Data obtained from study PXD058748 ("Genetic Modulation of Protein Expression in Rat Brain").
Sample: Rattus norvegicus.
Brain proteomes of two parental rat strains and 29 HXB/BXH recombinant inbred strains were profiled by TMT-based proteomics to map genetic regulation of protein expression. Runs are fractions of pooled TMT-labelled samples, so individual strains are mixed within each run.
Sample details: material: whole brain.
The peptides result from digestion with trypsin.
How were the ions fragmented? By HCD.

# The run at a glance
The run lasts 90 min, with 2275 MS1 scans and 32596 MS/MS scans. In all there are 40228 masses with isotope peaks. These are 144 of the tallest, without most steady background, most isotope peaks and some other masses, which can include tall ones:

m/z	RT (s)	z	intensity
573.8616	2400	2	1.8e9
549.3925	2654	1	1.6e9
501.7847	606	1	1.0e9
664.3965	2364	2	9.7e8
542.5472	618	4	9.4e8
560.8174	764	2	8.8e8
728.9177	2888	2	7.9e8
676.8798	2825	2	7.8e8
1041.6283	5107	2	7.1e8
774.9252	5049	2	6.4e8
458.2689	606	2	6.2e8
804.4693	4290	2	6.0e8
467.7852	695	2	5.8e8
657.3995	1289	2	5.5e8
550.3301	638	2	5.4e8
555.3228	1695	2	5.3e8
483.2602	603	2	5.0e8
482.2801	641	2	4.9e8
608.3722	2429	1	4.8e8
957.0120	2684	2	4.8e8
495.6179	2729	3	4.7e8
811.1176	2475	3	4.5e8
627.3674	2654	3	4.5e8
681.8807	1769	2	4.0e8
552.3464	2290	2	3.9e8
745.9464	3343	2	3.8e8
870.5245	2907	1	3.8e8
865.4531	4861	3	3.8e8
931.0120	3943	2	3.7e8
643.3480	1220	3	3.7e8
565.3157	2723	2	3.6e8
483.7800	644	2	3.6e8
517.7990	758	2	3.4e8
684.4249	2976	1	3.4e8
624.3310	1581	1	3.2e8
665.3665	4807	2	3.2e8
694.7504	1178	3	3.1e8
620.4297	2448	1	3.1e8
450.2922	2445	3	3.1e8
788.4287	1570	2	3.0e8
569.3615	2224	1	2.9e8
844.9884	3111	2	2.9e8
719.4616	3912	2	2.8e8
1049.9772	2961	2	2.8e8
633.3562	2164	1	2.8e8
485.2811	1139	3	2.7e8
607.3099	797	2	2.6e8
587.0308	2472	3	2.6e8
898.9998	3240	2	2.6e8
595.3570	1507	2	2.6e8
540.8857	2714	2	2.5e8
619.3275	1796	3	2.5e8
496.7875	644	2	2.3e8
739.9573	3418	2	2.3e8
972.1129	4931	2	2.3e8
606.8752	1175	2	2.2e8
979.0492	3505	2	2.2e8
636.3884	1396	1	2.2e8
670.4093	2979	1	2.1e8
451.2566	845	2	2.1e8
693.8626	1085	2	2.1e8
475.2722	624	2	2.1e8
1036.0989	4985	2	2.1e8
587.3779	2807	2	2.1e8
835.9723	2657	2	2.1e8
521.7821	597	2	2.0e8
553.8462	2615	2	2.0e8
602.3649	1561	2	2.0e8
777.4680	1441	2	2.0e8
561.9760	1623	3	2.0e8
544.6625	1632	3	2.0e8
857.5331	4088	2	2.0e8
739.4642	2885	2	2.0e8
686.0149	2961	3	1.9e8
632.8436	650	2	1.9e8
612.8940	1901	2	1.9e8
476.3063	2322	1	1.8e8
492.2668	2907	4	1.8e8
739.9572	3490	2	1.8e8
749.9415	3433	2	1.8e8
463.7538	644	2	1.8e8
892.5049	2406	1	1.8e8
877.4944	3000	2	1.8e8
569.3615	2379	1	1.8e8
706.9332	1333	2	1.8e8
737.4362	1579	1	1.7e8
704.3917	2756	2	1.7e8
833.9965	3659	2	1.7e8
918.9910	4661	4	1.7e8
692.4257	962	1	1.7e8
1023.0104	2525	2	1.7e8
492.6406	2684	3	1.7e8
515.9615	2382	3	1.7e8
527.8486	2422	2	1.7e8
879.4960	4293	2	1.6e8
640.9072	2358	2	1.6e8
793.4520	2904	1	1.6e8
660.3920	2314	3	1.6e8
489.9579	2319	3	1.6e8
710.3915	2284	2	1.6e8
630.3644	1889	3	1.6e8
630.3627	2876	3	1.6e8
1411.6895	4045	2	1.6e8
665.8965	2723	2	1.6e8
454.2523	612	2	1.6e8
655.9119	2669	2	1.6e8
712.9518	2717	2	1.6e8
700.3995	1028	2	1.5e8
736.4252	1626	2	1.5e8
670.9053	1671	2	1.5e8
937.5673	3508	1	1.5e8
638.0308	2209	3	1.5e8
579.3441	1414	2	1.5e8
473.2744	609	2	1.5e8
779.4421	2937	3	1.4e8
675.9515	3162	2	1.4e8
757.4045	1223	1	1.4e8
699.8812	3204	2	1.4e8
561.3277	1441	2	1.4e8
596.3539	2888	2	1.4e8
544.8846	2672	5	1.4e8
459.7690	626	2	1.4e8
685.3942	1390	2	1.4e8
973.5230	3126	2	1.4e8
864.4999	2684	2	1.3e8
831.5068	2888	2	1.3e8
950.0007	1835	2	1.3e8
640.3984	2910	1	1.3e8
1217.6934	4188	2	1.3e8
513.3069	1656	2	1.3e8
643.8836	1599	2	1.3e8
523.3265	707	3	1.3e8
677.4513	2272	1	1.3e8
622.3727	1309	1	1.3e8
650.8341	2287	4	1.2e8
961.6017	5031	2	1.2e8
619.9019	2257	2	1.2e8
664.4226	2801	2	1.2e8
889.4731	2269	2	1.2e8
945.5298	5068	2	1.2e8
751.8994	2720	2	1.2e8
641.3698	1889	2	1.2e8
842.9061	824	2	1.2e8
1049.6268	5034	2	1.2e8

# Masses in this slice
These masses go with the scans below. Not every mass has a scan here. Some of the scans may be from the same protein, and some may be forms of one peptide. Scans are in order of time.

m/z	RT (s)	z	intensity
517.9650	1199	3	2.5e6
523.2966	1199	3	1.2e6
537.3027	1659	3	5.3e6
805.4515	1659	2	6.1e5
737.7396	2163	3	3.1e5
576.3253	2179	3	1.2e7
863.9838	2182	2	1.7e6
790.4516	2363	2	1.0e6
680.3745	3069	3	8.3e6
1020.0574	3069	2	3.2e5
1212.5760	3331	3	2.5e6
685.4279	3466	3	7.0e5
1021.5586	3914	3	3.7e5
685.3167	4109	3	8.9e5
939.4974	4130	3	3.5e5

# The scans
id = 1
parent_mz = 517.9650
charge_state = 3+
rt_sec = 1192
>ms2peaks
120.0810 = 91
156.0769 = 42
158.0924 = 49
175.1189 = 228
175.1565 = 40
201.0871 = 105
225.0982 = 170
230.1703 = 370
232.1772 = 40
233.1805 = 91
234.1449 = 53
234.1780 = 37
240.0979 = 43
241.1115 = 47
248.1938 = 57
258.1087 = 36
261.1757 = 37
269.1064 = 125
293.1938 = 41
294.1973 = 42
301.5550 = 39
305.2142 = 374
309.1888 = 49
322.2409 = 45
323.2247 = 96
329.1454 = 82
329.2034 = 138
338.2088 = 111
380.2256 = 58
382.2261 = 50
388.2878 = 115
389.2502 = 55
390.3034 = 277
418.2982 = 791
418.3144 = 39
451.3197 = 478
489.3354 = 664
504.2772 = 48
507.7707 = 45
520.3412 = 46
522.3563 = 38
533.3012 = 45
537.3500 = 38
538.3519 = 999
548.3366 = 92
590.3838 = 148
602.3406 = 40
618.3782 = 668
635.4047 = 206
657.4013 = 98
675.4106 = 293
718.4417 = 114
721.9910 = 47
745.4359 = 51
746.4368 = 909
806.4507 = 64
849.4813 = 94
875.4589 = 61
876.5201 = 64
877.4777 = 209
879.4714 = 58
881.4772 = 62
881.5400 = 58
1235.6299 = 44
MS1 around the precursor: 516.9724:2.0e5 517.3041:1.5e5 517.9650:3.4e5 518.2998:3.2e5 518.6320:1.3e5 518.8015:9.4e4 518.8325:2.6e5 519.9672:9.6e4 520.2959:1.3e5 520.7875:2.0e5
Sequences that fit:
* [+304.2071]-IAEQMHSK[+304.2071] | 99%
Matched peaks: 201.0871: internal-AE; 225.0982: internal-HS; 240.0979: internal-EQ-H2O; 241.1115: internal-MH-CO; 258.1087: internal-EQ; 269.1064: internal-MH; 305.2142: tag ion; 329.1454: internal-AEQ; 329.2034: y3-H2O²⁺; 338.2088: y3²⁺; 390.3034: a1; 418.2982: b1; 451.3197: y1; 489.3354: b2; 507.7707: b6²⁺; 520.3412: y2-H2O; 538.3519: y2; 590.3838: a3; 618.3782: b3; 657.4013: y3-H2O; 675.4106: y3; 718.4417: a4; 746.4368: b4; 806.4507: y4; 849.4813: a5; 877.4777: b5

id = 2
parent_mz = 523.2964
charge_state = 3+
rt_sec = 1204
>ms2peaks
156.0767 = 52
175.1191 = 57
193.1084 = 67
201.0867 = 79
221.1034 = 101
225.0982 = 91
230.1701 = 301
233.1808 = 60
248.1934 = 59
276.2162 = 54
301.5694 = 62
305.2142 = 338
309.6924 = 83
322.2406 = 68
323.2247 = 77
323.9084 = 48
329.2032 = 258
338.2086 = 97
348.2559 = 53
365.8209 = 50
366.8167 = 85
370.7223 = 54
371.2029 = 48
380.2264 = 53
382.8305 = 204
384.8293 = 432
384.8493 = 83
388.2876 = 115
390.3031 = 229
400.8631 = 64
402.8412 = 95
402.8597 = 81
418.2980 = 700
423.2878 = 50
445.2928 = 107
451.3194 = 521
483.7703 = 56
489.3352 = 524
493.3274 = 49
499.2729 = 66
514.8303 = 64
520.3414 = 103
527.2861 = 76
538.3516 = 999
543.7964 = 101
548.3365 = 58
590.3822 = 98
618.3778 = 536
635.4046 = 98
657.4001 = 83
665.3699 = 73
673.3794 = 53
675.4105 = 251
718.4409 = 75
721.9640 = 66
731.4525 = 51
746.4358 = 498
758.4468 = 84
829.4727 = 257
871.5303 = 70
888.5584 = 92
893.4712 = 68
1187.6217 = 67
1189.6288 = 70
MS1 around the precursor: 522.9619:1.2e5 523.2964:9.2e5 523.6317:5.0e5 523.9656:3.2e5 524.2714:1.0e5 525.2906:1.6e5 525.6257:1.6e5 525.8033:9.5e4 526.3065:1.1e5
Compared with scan 1, this peptide measures about 15.99 Da heavier. Shared peaks include scan 1's b1, b2, b3, b4, y1, y2, y3 and y3²⁺. Shifted by that mass: scan 1's b5 to 893.4712.
Sequences that fit:
* [+304.2071]-IAEQM[+15.9949]HSK[+304.2071] | 99%
Matched peaks: 201.0867: internal-AE; 225.0982: internal-HS; 305.2142: tag ion; 329.2032: y3-H2O²⁺; 338.2086: y3²⁺; 390.3031: a1; 418.2980: b1; 451.3194: y1; 489.3352: b2; 520.3414: y2-H2O; 538.3516: y2; 590.3822: a3; 618.3778: b3; 657.4001: y3-H2O; 675.4105: y3; 718.4409: a4; 746.4358: b4; 758.4468: y4-CH4SO; 829.4727: b5-CH4SO; 893.4712: b5

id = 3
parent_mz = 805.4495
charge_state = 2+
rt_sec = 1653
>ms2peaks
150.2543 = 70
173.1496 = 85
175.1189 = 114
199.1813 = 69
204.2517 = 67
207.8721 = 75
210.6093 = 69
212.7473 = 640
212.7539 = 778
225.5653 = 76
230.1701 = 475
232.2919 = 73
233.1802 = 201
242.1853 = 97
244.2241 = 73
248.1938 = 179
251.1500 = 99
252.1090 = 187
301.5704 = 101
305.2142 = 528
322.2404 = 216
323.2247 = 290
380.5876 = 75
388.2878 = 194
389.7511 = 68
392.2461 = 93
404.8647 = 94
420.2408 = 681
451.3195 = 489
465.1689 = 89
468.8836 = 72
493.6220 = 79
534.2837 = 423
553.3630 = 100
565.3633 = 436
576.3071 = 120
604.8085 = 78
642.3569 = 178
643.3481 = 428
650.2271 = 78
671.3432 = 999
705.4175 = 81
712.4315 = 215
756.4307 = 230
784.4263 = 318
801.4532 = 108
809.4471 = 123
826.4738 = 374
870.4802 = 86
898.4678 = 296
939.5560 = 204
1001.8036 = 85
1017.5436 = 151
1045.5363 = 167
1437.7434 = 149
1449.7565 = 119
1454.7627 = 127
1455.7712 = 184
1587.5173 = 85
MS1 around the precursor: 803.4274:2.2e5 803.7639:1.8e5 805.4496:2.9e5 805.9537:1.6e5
Sequences that fit:
* [+304.2071]-DNHLNFNK[+304.2071] | 99%
Matched peaks: 251.1500: internal-HL; 252.1090: internal-NH; 305.2142: tag ion; 392.2461: a1; 420.2408: b1; 451.3195: y1; 534.2837: b2; 565.3633: y2; 643.3481: a3; 671.3432: b3; 712.4315: y3; 756.4307: a4; 784.4263: b4; 809.4471: y4-NH3; 826.4738: y4; 870.4802: a5; 898.4678: b5; 939.5560: y5; 1017.5436: a6; 1045.5363: b6

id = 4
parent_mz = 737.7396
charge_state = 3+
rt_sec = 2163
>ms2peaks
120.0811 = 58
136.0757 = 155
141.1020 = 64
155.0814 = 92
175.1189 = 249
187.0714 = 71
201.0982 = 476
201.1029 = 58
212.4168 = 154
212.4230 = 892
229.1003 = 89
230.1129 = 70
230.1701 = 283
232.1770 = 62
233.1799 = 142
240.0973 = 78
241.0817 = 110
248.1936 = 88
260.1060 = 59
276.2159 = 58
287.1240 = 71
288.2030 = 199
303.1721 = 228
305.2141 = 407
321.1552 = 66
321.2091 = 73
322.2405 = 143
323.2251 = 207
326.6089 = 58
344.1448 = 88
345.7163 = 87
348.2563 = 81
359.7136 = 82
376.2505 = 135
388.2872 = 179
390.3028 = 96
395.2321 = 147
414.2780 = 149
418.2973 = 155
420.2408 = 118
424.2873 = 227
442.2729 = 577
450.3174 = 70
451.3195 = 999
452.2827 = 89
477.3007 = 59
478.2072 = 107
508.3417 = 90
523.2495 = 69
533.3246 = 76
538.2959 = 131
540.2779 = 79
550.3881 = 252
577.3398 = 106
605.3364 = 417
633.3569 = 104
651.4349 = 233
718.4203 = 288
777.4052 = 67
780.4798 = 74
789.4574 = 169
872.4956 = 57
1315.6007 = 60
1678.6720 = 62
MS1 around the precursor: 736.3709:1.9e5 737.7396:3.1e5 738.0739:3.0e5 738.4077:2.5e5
Sequences that fit:
* [+304.2071]-HYIATQGPMQETVK[+304.2071] | 99%
Matched peaks: 136.0757: Y immonium; 303.1721: b2²⁺; 305.2141: tag ion; 359.7136: b3²⁺; 395.2321: b4²⁺; 414.2780: a1; 442.2729: b1; 451.3195: y1; 538.2959: b7²⁺; 550.3881: y2; 577.3398: a2; 605.3364: b2; 651.4349: y3; 718.4203: b3; 780.4798: y4; 789.4574: b4; 872.4956: b5-H2O

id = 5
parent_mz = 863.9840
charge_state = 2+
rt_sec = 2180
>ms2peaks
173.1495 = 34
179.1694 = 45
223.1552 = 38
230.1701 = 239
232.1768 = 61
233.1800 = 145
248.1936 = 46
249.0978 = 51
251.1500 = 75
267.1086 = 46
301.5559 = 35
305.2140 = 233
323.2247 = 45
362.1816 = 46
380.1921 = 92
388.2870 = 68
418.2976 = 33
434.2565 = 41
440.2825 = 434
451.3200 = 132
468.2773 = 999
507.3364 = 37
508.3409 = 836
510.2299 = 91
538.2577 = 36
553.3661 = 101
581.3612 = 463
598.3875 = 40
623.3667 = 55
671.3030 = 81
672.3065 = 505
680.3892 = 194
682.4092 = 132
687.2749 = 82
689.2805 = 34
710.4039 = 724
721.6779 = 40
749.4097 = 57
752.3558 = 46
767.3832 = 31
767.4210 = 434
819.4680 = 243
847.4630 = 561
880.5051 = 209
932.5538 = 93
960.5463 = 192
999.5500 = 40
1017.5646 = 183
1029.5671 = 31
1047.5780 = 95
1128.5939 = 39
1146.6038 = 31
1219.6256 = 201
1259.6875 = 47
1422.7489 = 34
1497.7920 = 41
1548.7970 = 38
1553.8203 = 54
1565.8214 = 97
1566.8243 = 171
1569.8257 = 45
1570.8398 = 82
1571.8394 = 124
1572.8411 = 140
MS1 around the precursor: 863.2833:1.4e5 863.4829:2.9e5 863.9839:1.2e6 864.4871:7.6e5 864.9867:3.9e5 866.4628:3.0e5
Sequences that fit:
* [+304.2071]-YLEHLSGDGK[+304.2071] | 99%
Matched peaks: 223.1552: internal-HL-CO; 249.0978: internal-EH-H2O; 251.1500: internal-HL; 267.1086: internal-EH; 305.2140: tag ion; 362.1816: internal-LEH-H2O; 380.1921: internal-LEH; 440.2825: a1; 451.3200: y1; 468.2773: b1; 508.3409: y2; 553.3661: a2; 581.3612: b2; 623.3667: y3; 680.3892: y4; 682.4092: a3; 710.4039: b3; 749.4097: y5-H2O; 767.4210: y5; 819.4680: a4; 847.4630: b4; 880.5051: y6; 932.5538: a5; 960.5463: b5; 999.5500: y7-H2O; 1017.5646: y7; 1029.5671: b6-H2O; 1047.5780: b6; 1128.5939: y8-H2O; 1146.6038: y8; 1219.6256: b8; 1259.6875: y9

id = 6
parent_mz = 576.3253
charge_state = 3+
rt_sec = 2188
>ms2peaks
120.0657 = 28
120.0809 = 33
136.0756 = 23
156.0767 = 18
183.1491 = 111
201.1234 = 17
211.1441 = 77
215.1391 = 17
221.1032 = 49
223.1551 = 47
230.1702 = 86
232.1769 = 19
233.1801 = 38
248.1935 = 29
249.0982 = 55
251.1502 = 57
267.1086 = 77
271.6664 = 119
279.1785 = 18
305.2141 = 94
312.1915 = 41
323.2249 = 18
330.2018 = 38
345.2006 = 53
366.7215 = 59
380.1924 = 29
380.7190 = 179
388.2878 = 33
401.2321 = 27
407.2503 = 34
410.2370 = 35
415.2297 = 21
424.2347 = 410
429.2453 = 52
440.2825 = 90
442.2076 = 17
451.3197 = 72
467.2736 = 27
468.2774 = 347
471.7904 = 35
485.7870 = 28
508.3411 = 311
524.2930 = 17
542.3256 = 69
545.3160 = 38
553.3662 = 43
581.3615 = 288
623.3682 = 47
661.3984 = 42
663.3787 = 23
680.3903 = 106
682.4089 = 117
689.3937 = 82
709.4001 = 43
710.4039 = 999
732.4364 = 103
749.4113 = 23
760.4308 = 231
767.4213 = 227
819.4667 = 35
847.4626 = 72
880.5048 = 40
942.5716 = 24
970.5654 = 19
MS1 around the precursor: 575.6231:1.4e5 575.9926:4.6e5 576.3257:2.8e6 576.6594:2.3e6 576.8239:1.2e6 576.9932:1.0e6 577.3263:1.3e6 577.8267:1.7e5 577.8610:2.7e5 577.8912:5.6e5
The same neutral mass as scan 5, in a different charge state and at about the same time. Shared peaks include scan 5's b3, b4, y1, y2, y3, y4, y5 and y6.
Sequences that fit:
* [+304.2071]-YLEHLSGDGK[+304.2071] | 99%
Matched peaks: 136.0756: Y immonium; 201.1234: internal-LS; 223.1551: internal-HL-CO; 249.0982: internal-EH-H2O; 251.1502: internal-HL; 267.1086: internal-EH; 305.2141: tag ion; 312.1915: y3²⁺; 380.1924: internal-LEH; 415.2297: b4-H2O²⁺; 424.2347: b4²⁺; 440.2825: a1; 451.3197: y1; 468.2774: b1; 508.3411: y2; 524.2930: b6²⁺; 553.3662: a2; 581.3615: b2; 623.3682: y3; 680.3903: y4; 682.4089: a3; 710.4039: b3; 749.4113: y5-H2O; 767.4213: y5; 819.4667: a4; 847.4626: b4; 880.5048: y6

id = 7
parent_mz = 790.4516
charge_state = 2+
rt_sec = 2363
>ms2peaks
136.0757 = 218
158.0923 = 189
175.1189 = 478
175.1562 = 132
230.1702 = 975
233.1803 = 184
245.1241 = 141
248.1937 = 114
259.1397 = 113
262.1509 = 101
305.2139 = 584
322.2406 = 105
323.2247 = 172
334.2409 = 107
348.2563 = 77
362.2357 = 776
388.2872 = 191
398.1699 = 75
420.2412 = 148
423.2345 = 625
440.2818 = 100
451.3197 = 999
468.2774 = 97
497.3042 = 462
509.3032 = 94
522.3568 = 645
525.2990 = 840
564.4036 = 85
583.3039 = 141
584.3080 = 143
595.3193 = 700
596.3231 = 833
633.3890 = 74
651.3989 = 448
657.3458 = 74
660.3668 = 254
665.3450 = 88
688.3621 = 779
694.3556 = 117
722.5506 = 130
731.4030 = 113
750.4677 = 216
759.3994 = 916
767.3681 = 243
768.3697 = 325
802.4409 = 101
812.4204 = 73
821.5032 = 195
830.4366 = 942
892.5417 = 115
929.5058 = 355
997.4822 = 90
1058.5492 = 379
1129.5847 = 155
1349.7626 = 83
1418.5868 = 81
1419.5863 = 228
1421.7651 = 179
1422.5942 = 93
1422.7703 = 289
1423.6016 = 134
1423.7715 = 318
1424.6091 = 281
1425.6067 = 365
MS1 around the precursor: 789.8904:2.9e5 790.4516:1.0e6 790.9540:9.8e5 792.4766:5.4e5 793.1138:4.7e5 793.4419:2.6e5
Sequences that fit:
* [+304.2071]-GYYAAVEAK[+304.2071] | 99%
Matched peaks: 136.0757: Y immonium; 305.2139: tag ion; 334.2409: a1; 362.2357: b1; 398.1699: internal-YYA; 451.3197: y1; 497.3042: a2; 522.3568: y2; 525.2990: b2; 633.3890: y3-H2O; 651.3989: y3; 660.3668: a3; 688.3621: b3; 731.4030: a4; 750.4677: y4; 759.3994: b4; 802.4409: a5; 812.4204: b5-H2O; 821.5032: y5; 830.4366: b5; 892.5417: y6; 929.5058: b6; 1058.5492: b7; 1129.5847: b8

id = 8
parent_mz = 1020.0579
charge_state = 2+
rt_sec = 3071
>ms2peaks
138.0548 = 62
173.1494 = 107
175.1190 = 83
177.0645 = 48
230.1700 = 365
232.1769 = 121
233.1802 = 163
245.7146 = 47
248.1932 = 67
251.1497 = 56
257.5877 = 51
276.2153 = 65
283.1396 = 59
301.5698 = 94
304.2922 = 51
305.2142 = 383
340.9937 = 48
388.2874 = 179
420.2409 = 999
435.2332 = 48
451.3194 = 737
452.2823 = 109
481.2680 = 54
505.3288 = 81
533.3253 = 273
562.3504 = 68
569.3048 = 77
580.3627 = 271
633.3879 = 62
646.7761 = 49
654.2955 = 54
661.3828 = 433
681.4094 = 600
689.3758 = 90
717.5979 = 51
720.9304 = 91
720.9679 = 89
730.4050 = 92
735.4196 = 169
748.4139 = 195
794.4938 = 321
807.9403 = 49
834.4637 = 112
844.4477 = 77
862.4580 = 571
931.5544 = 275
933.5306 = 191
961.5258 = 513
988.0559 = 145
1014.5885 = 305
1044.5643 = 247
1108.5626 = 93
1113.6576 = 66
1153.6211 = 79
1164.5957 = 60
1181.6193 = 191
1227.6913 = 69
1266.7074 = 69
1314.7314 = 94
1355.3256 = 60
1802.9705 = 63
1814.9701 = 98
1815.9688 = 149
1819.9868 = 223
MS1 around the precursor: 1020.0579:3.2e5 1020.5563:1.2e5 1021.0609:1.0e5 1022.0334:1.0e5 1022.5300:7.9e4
Sequences that fit:
* [+304.2071]-DLQSNVM[+15.9949]HLTEK[+304.2071] | 99%
Matched peaks: 251.1497: internal-HL; 305.2142: tag ion; 420.2409: b1; 451.3194: y1; 505.3288: a2; 533.3253: b2; 562.3504: y2-H2O; 580.3627: y2; 633.3879: a3; 661.3828: b3; 681.4094: y3; 730.4050: b4-H2O; 748.4139: b4; 794.4938: y4; 834.4637: a5; 844.4477: b5-H2O; 862.4580: b5; 931.5544: y5; 933.5306: a6; 961.5258: b6; 988.0559: prec-CH4SO²⁺; 1014.5885: y6-CH4SO; 1044.5643: b7-CH4SO; 1108.5626: b7; 1113.6576: y7-CH4SO; 1181.6193: b8-CH4SO; 1314.7314: y9-CH4SO

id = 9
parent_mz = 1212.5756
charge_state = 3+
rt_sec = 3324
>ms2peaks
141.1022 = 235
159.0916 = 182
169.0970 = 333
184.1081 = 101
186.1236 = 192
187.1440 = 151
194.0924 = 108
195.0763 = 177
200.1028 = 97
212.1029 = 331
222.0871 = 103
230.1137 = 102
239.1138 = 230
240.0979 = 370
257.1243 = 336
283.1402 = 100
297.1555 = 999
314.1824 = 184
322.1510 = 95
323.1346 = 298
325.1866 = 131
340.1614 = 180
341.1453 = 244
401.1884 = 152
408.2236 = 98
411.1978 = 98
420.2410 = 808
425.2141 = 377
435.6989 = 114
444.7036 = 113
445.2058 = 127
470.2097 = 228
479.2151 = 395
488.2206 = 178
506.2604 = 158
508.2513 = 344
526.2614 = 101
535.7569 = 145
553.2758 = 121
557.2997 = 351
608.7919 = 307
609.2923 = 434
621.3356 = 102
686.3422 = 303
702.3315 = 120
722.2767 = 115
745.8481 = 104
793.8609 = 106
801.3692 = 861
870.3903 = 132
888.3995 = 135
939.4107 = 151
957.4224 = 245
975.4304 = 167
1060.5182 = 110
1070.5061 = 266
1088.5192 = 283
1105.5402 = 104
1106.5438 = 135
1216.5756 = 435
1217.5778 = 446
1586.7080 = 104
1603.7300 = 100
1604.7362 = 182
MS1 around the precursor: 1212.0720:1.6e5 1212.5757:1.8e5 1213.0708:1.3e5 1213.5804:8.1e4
Sequences that fit:
* [+304.2071]-ALMSHDEEC[+57.0215]SHAFPTPNSK[+304.2071]LGSGTENNP | 60%
* something unlisted | 40%
Matched peaks: 212.1029: y2-H2O; 230.1137: y2; 535.7569: b7-H2O²⁺; 609.2923: b8²⁺; 801.3692: b11²⁺; 870.3903: y9-H2O; 888.3995: y9; 1070.5061: b7-H2O; 1088.5192: b7; 1217.5778: b8

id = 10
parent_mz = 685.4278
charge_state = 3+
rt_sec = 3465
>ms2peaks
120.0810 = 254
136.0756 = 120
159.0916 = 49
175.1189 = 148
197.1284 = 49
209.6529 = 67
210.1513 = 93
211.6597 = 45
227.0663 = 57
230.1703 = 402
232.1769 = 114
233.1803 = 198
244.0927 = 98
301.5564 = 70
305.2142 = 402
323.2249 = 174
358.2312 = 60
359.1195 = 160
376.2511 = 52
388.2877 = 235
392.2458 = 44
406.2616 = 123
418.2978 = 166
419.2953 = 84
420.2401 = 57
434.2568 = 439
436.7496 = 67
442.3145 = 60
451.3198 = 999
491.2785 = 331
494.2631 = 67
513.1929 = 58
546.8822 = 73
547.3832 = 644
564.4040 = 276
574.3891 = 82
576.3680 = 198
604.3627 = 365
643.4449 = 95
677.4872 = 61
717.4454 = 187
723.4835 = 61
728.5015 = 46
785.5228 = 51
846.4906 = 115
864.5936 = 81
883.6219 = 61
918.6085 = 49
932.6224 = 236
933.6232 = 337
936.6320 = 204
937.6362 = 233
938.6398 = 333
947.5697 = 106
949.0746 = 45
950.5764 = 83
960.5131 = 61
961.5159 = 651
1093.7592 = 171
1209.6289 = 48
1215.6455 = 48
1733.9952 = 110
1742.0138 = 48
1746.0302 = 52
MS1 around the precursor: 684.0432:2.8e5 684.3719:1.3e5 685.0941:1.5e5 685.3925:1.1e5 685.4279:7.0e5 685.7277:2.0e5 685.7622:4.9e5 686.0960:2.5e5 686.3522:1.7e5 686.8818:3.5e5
Sequences that fit:
* [+304.2071]-EGILEDPLK[+304.2071]K[+304.2071] | 99%
Matched peaks: 305.2142: tag ion; 406.2616: a1; 434.2568: b1; 442.3145: y2²⁺; 451.3198: y1; 491.2785: b2; 547.3832: y4²⁺; 576.3680: a3; 604.3627: b3; 643.4449: internal-PLK[+304.2071]; 717.4454: b4; 846.4906: b5; 883.6219: y2; 961.5159: b6; 1093.7592: y4

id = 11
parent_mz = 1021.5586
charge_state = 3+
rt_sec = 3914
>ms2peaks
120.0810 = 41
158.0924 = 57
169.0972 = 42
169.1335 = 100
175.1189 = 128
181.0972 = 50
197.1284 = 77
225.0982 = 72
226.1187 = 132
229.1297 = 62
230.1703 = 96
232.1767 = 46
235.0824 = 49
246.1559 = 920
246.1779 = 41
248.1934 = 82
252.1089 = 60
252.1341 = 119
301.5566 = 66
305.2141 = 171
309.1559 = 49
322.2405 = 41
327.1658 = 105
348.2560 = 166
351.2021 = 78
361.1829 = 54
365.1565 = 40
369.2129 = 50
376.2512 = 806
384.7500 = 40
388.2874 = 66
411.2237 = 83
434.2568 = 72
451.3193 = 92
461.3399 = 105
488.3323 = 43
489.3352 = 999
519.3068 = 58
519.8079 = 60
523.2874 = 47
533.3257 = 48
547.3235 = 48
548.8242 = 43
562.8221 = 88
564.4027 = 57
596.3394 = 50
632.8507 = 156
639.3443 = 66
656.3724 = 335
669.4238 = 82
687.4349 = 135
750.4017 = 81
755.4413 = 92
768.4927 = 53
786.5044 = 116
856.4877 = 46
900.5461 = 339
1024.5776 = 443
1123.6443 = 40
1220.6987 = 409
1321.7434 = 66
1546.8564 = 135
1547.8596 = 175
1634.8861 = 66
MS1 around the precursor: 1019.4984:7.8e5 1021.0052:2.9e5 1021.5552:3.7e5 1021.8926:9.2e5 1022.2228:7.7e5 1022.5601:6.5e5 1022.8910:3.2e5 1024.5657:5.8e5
Sequences that fit:
* [+304.2071]-AIPTVNHSGTFSPQTPVPATVPVVDAR | 99%
Matched peaks: 120.0810: F immonium; 158.0924: y1-NH3; 169.0972: internal-PA; 169.1335: internal-PV-CO; 175.1189: y1; 181.0972: y3²⁺; 197.1284: internal-PV; 225.0982: internal-HS; 226.1187: internal-PQ; 229.1297: y2-NH3; 246.1559: y2; 252.1089: internal-NH; 305.2141: tag ion; 309.1559: internal-PQT-H2O; 327.1658: internal-PQT; 348.2560: a1; 361.1829: y3; 369.2129: internal-VPAT; 376.2512: b1; 411.2237: internal-PVVD; 461.3399: a2; 489.3352: b2; 519.3068: b7²⁺; 519.8079: b7²⁺ M+1; 523.2874: internal-PQTPV; 562.8221: b8²⁺; 632.8507: b10-H2O²⁺; 639.3443: y6-NH3; 656.3724: y6; 669.4238: b4-H2O; 687.4349: b4; 755.4413: y7; 768.4927: b5-H2O; 786.5044: b5; 856.4877: y8; 900.5461: b6; 1024.5776: y10; 1123.6443: y11; 1220.6987: y12; 1321.7434: y13; 1546.8564: y15; 1547.8596: y15 M+1

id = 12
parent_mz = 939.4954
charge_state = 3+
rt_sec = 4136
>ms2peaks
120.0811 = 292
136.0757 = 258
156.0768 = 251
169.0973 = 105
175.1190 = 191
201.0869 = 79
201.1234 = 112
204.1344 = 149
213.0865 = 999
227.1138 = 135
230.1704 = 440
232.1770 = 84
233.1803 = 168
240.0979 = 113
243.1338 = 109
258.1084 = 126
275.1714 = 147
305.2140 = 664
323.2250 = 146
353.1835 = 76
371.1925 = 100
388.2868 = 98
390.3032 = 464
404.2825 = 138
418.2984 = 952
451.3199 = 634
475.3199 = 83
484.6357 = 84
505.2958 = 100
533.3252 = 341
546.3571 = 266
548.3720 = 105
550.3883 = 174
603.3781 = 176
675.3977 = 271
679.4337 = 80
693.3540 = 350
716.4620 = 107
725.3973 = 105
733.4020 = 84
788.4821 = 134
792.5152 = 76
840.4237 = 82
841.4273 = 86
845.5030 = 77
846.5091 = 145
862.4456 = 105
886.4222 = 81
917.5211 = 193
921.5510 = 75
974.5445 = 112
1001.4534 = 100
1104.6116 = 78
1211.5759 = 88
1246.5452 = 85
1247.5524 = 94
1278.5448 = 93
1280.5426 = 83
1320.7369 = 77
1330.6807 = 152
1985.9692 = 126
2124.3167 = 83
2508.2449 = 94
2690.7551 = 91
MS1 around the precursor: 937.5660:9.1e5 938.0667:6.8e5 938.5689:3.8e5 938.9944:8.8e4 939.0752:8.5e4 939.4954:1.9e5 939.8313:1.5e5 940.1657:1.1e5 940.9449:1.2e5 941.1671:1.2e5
Sequences that fit:
* [+304.2071]-LQELEGTYEENERELEVK[+304.2071] | 99%
Matched peaks: 136.0757: Y immonium; 305.2140: tag ion; 353.1835: internal-QEL-H2O; 371.1925: internal-QEL; 390.3032: a1; 418.2984: b1; 451.3199: y1; 546.3571: b2; 550.3883: y2; 675.3977: b3; 679.4337: y3; 725.3973: y9²⁺; 788.4821: b4; 792.5152: y4; 862.4456: y11-H2O²⁺; 917.5211: b5; 921.5510: y5; 974.5445: b6; 1320.7369: y8

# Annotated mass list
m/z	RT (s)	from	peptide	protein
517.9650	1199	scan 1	[+304.2071]-IAEQMHSK[+304.2071]	Pfkp
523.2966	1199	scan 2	[+304.2071]-IAEQM[+15.9949]HSK[+304.2071]	Pfkp
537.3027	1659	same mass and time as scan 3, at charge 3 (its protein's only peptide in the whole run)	[+304.2071]-DNHLNFNK[+304.2071]	Itsn1 (rests on one peptide)
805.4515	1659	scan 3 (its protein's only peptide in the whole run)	[+304.2071]-DNHLNFNK[+304.2071]	Itsn1 (rests on one peptide)
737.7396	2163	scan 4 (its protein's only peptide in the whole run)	[+304.2071]-HYIATQGPMQETVK[+304.2071]	Ptprt (rests on one peptide)
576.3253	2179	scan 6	[+304.2071]-YLEHLSGDGK[+304.2071]	Pfkp
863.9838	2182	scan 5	[+304.2071]-YLEHLSGDGK[+304.2071]	Pfkp
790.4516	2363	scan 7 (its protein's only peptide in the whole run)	[+304.2071]-GYYAAVEAK[+304.2071]	Skic2 (rests on one peptide)
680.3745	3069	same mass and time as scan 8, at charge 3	[+304.2071]-DLQSNVM[+15.9949]HLTEK[+304.2071]	Pfkp
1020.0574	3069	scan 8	[+304.2071]-DLQSNVM[+15.9949]HLTEK[+304.2071]	Pfkp
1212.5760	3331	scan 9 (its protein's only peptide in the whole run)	[+304.2071]-ALMSHDEEC[+57.0215]SHAFPTPNSK[+304.2071]LGSGTENNP (uncertain)	Retsat, if the peptide is right (rests on one peptide)
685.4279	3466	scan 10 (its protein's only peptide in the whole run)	[+304.2071]-EGILEDPLK[+304.2071]K[+304.2071]	Zc3h13 (rests on one peptide)
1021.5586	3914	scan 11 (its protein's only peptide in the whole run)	[+304.2071]-AIPTVNHSGTFSPQTPVPATVPVVDAR	Pkn2 (rests on one peptide)
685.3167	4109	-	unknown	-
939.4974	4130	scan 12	[+304.2071]-LQELEGTYEENERELEVK[+304.2071]	Lamb2

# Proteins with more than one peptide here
- Scans 1, 2, 5, 6 and 8: 3 peptides of ATP-dependent 6-phosphofructokinase, platelet type (Pfkp, P47860). These scans cover residues 16-25, 491-498 and 614-625 of its 788 residues.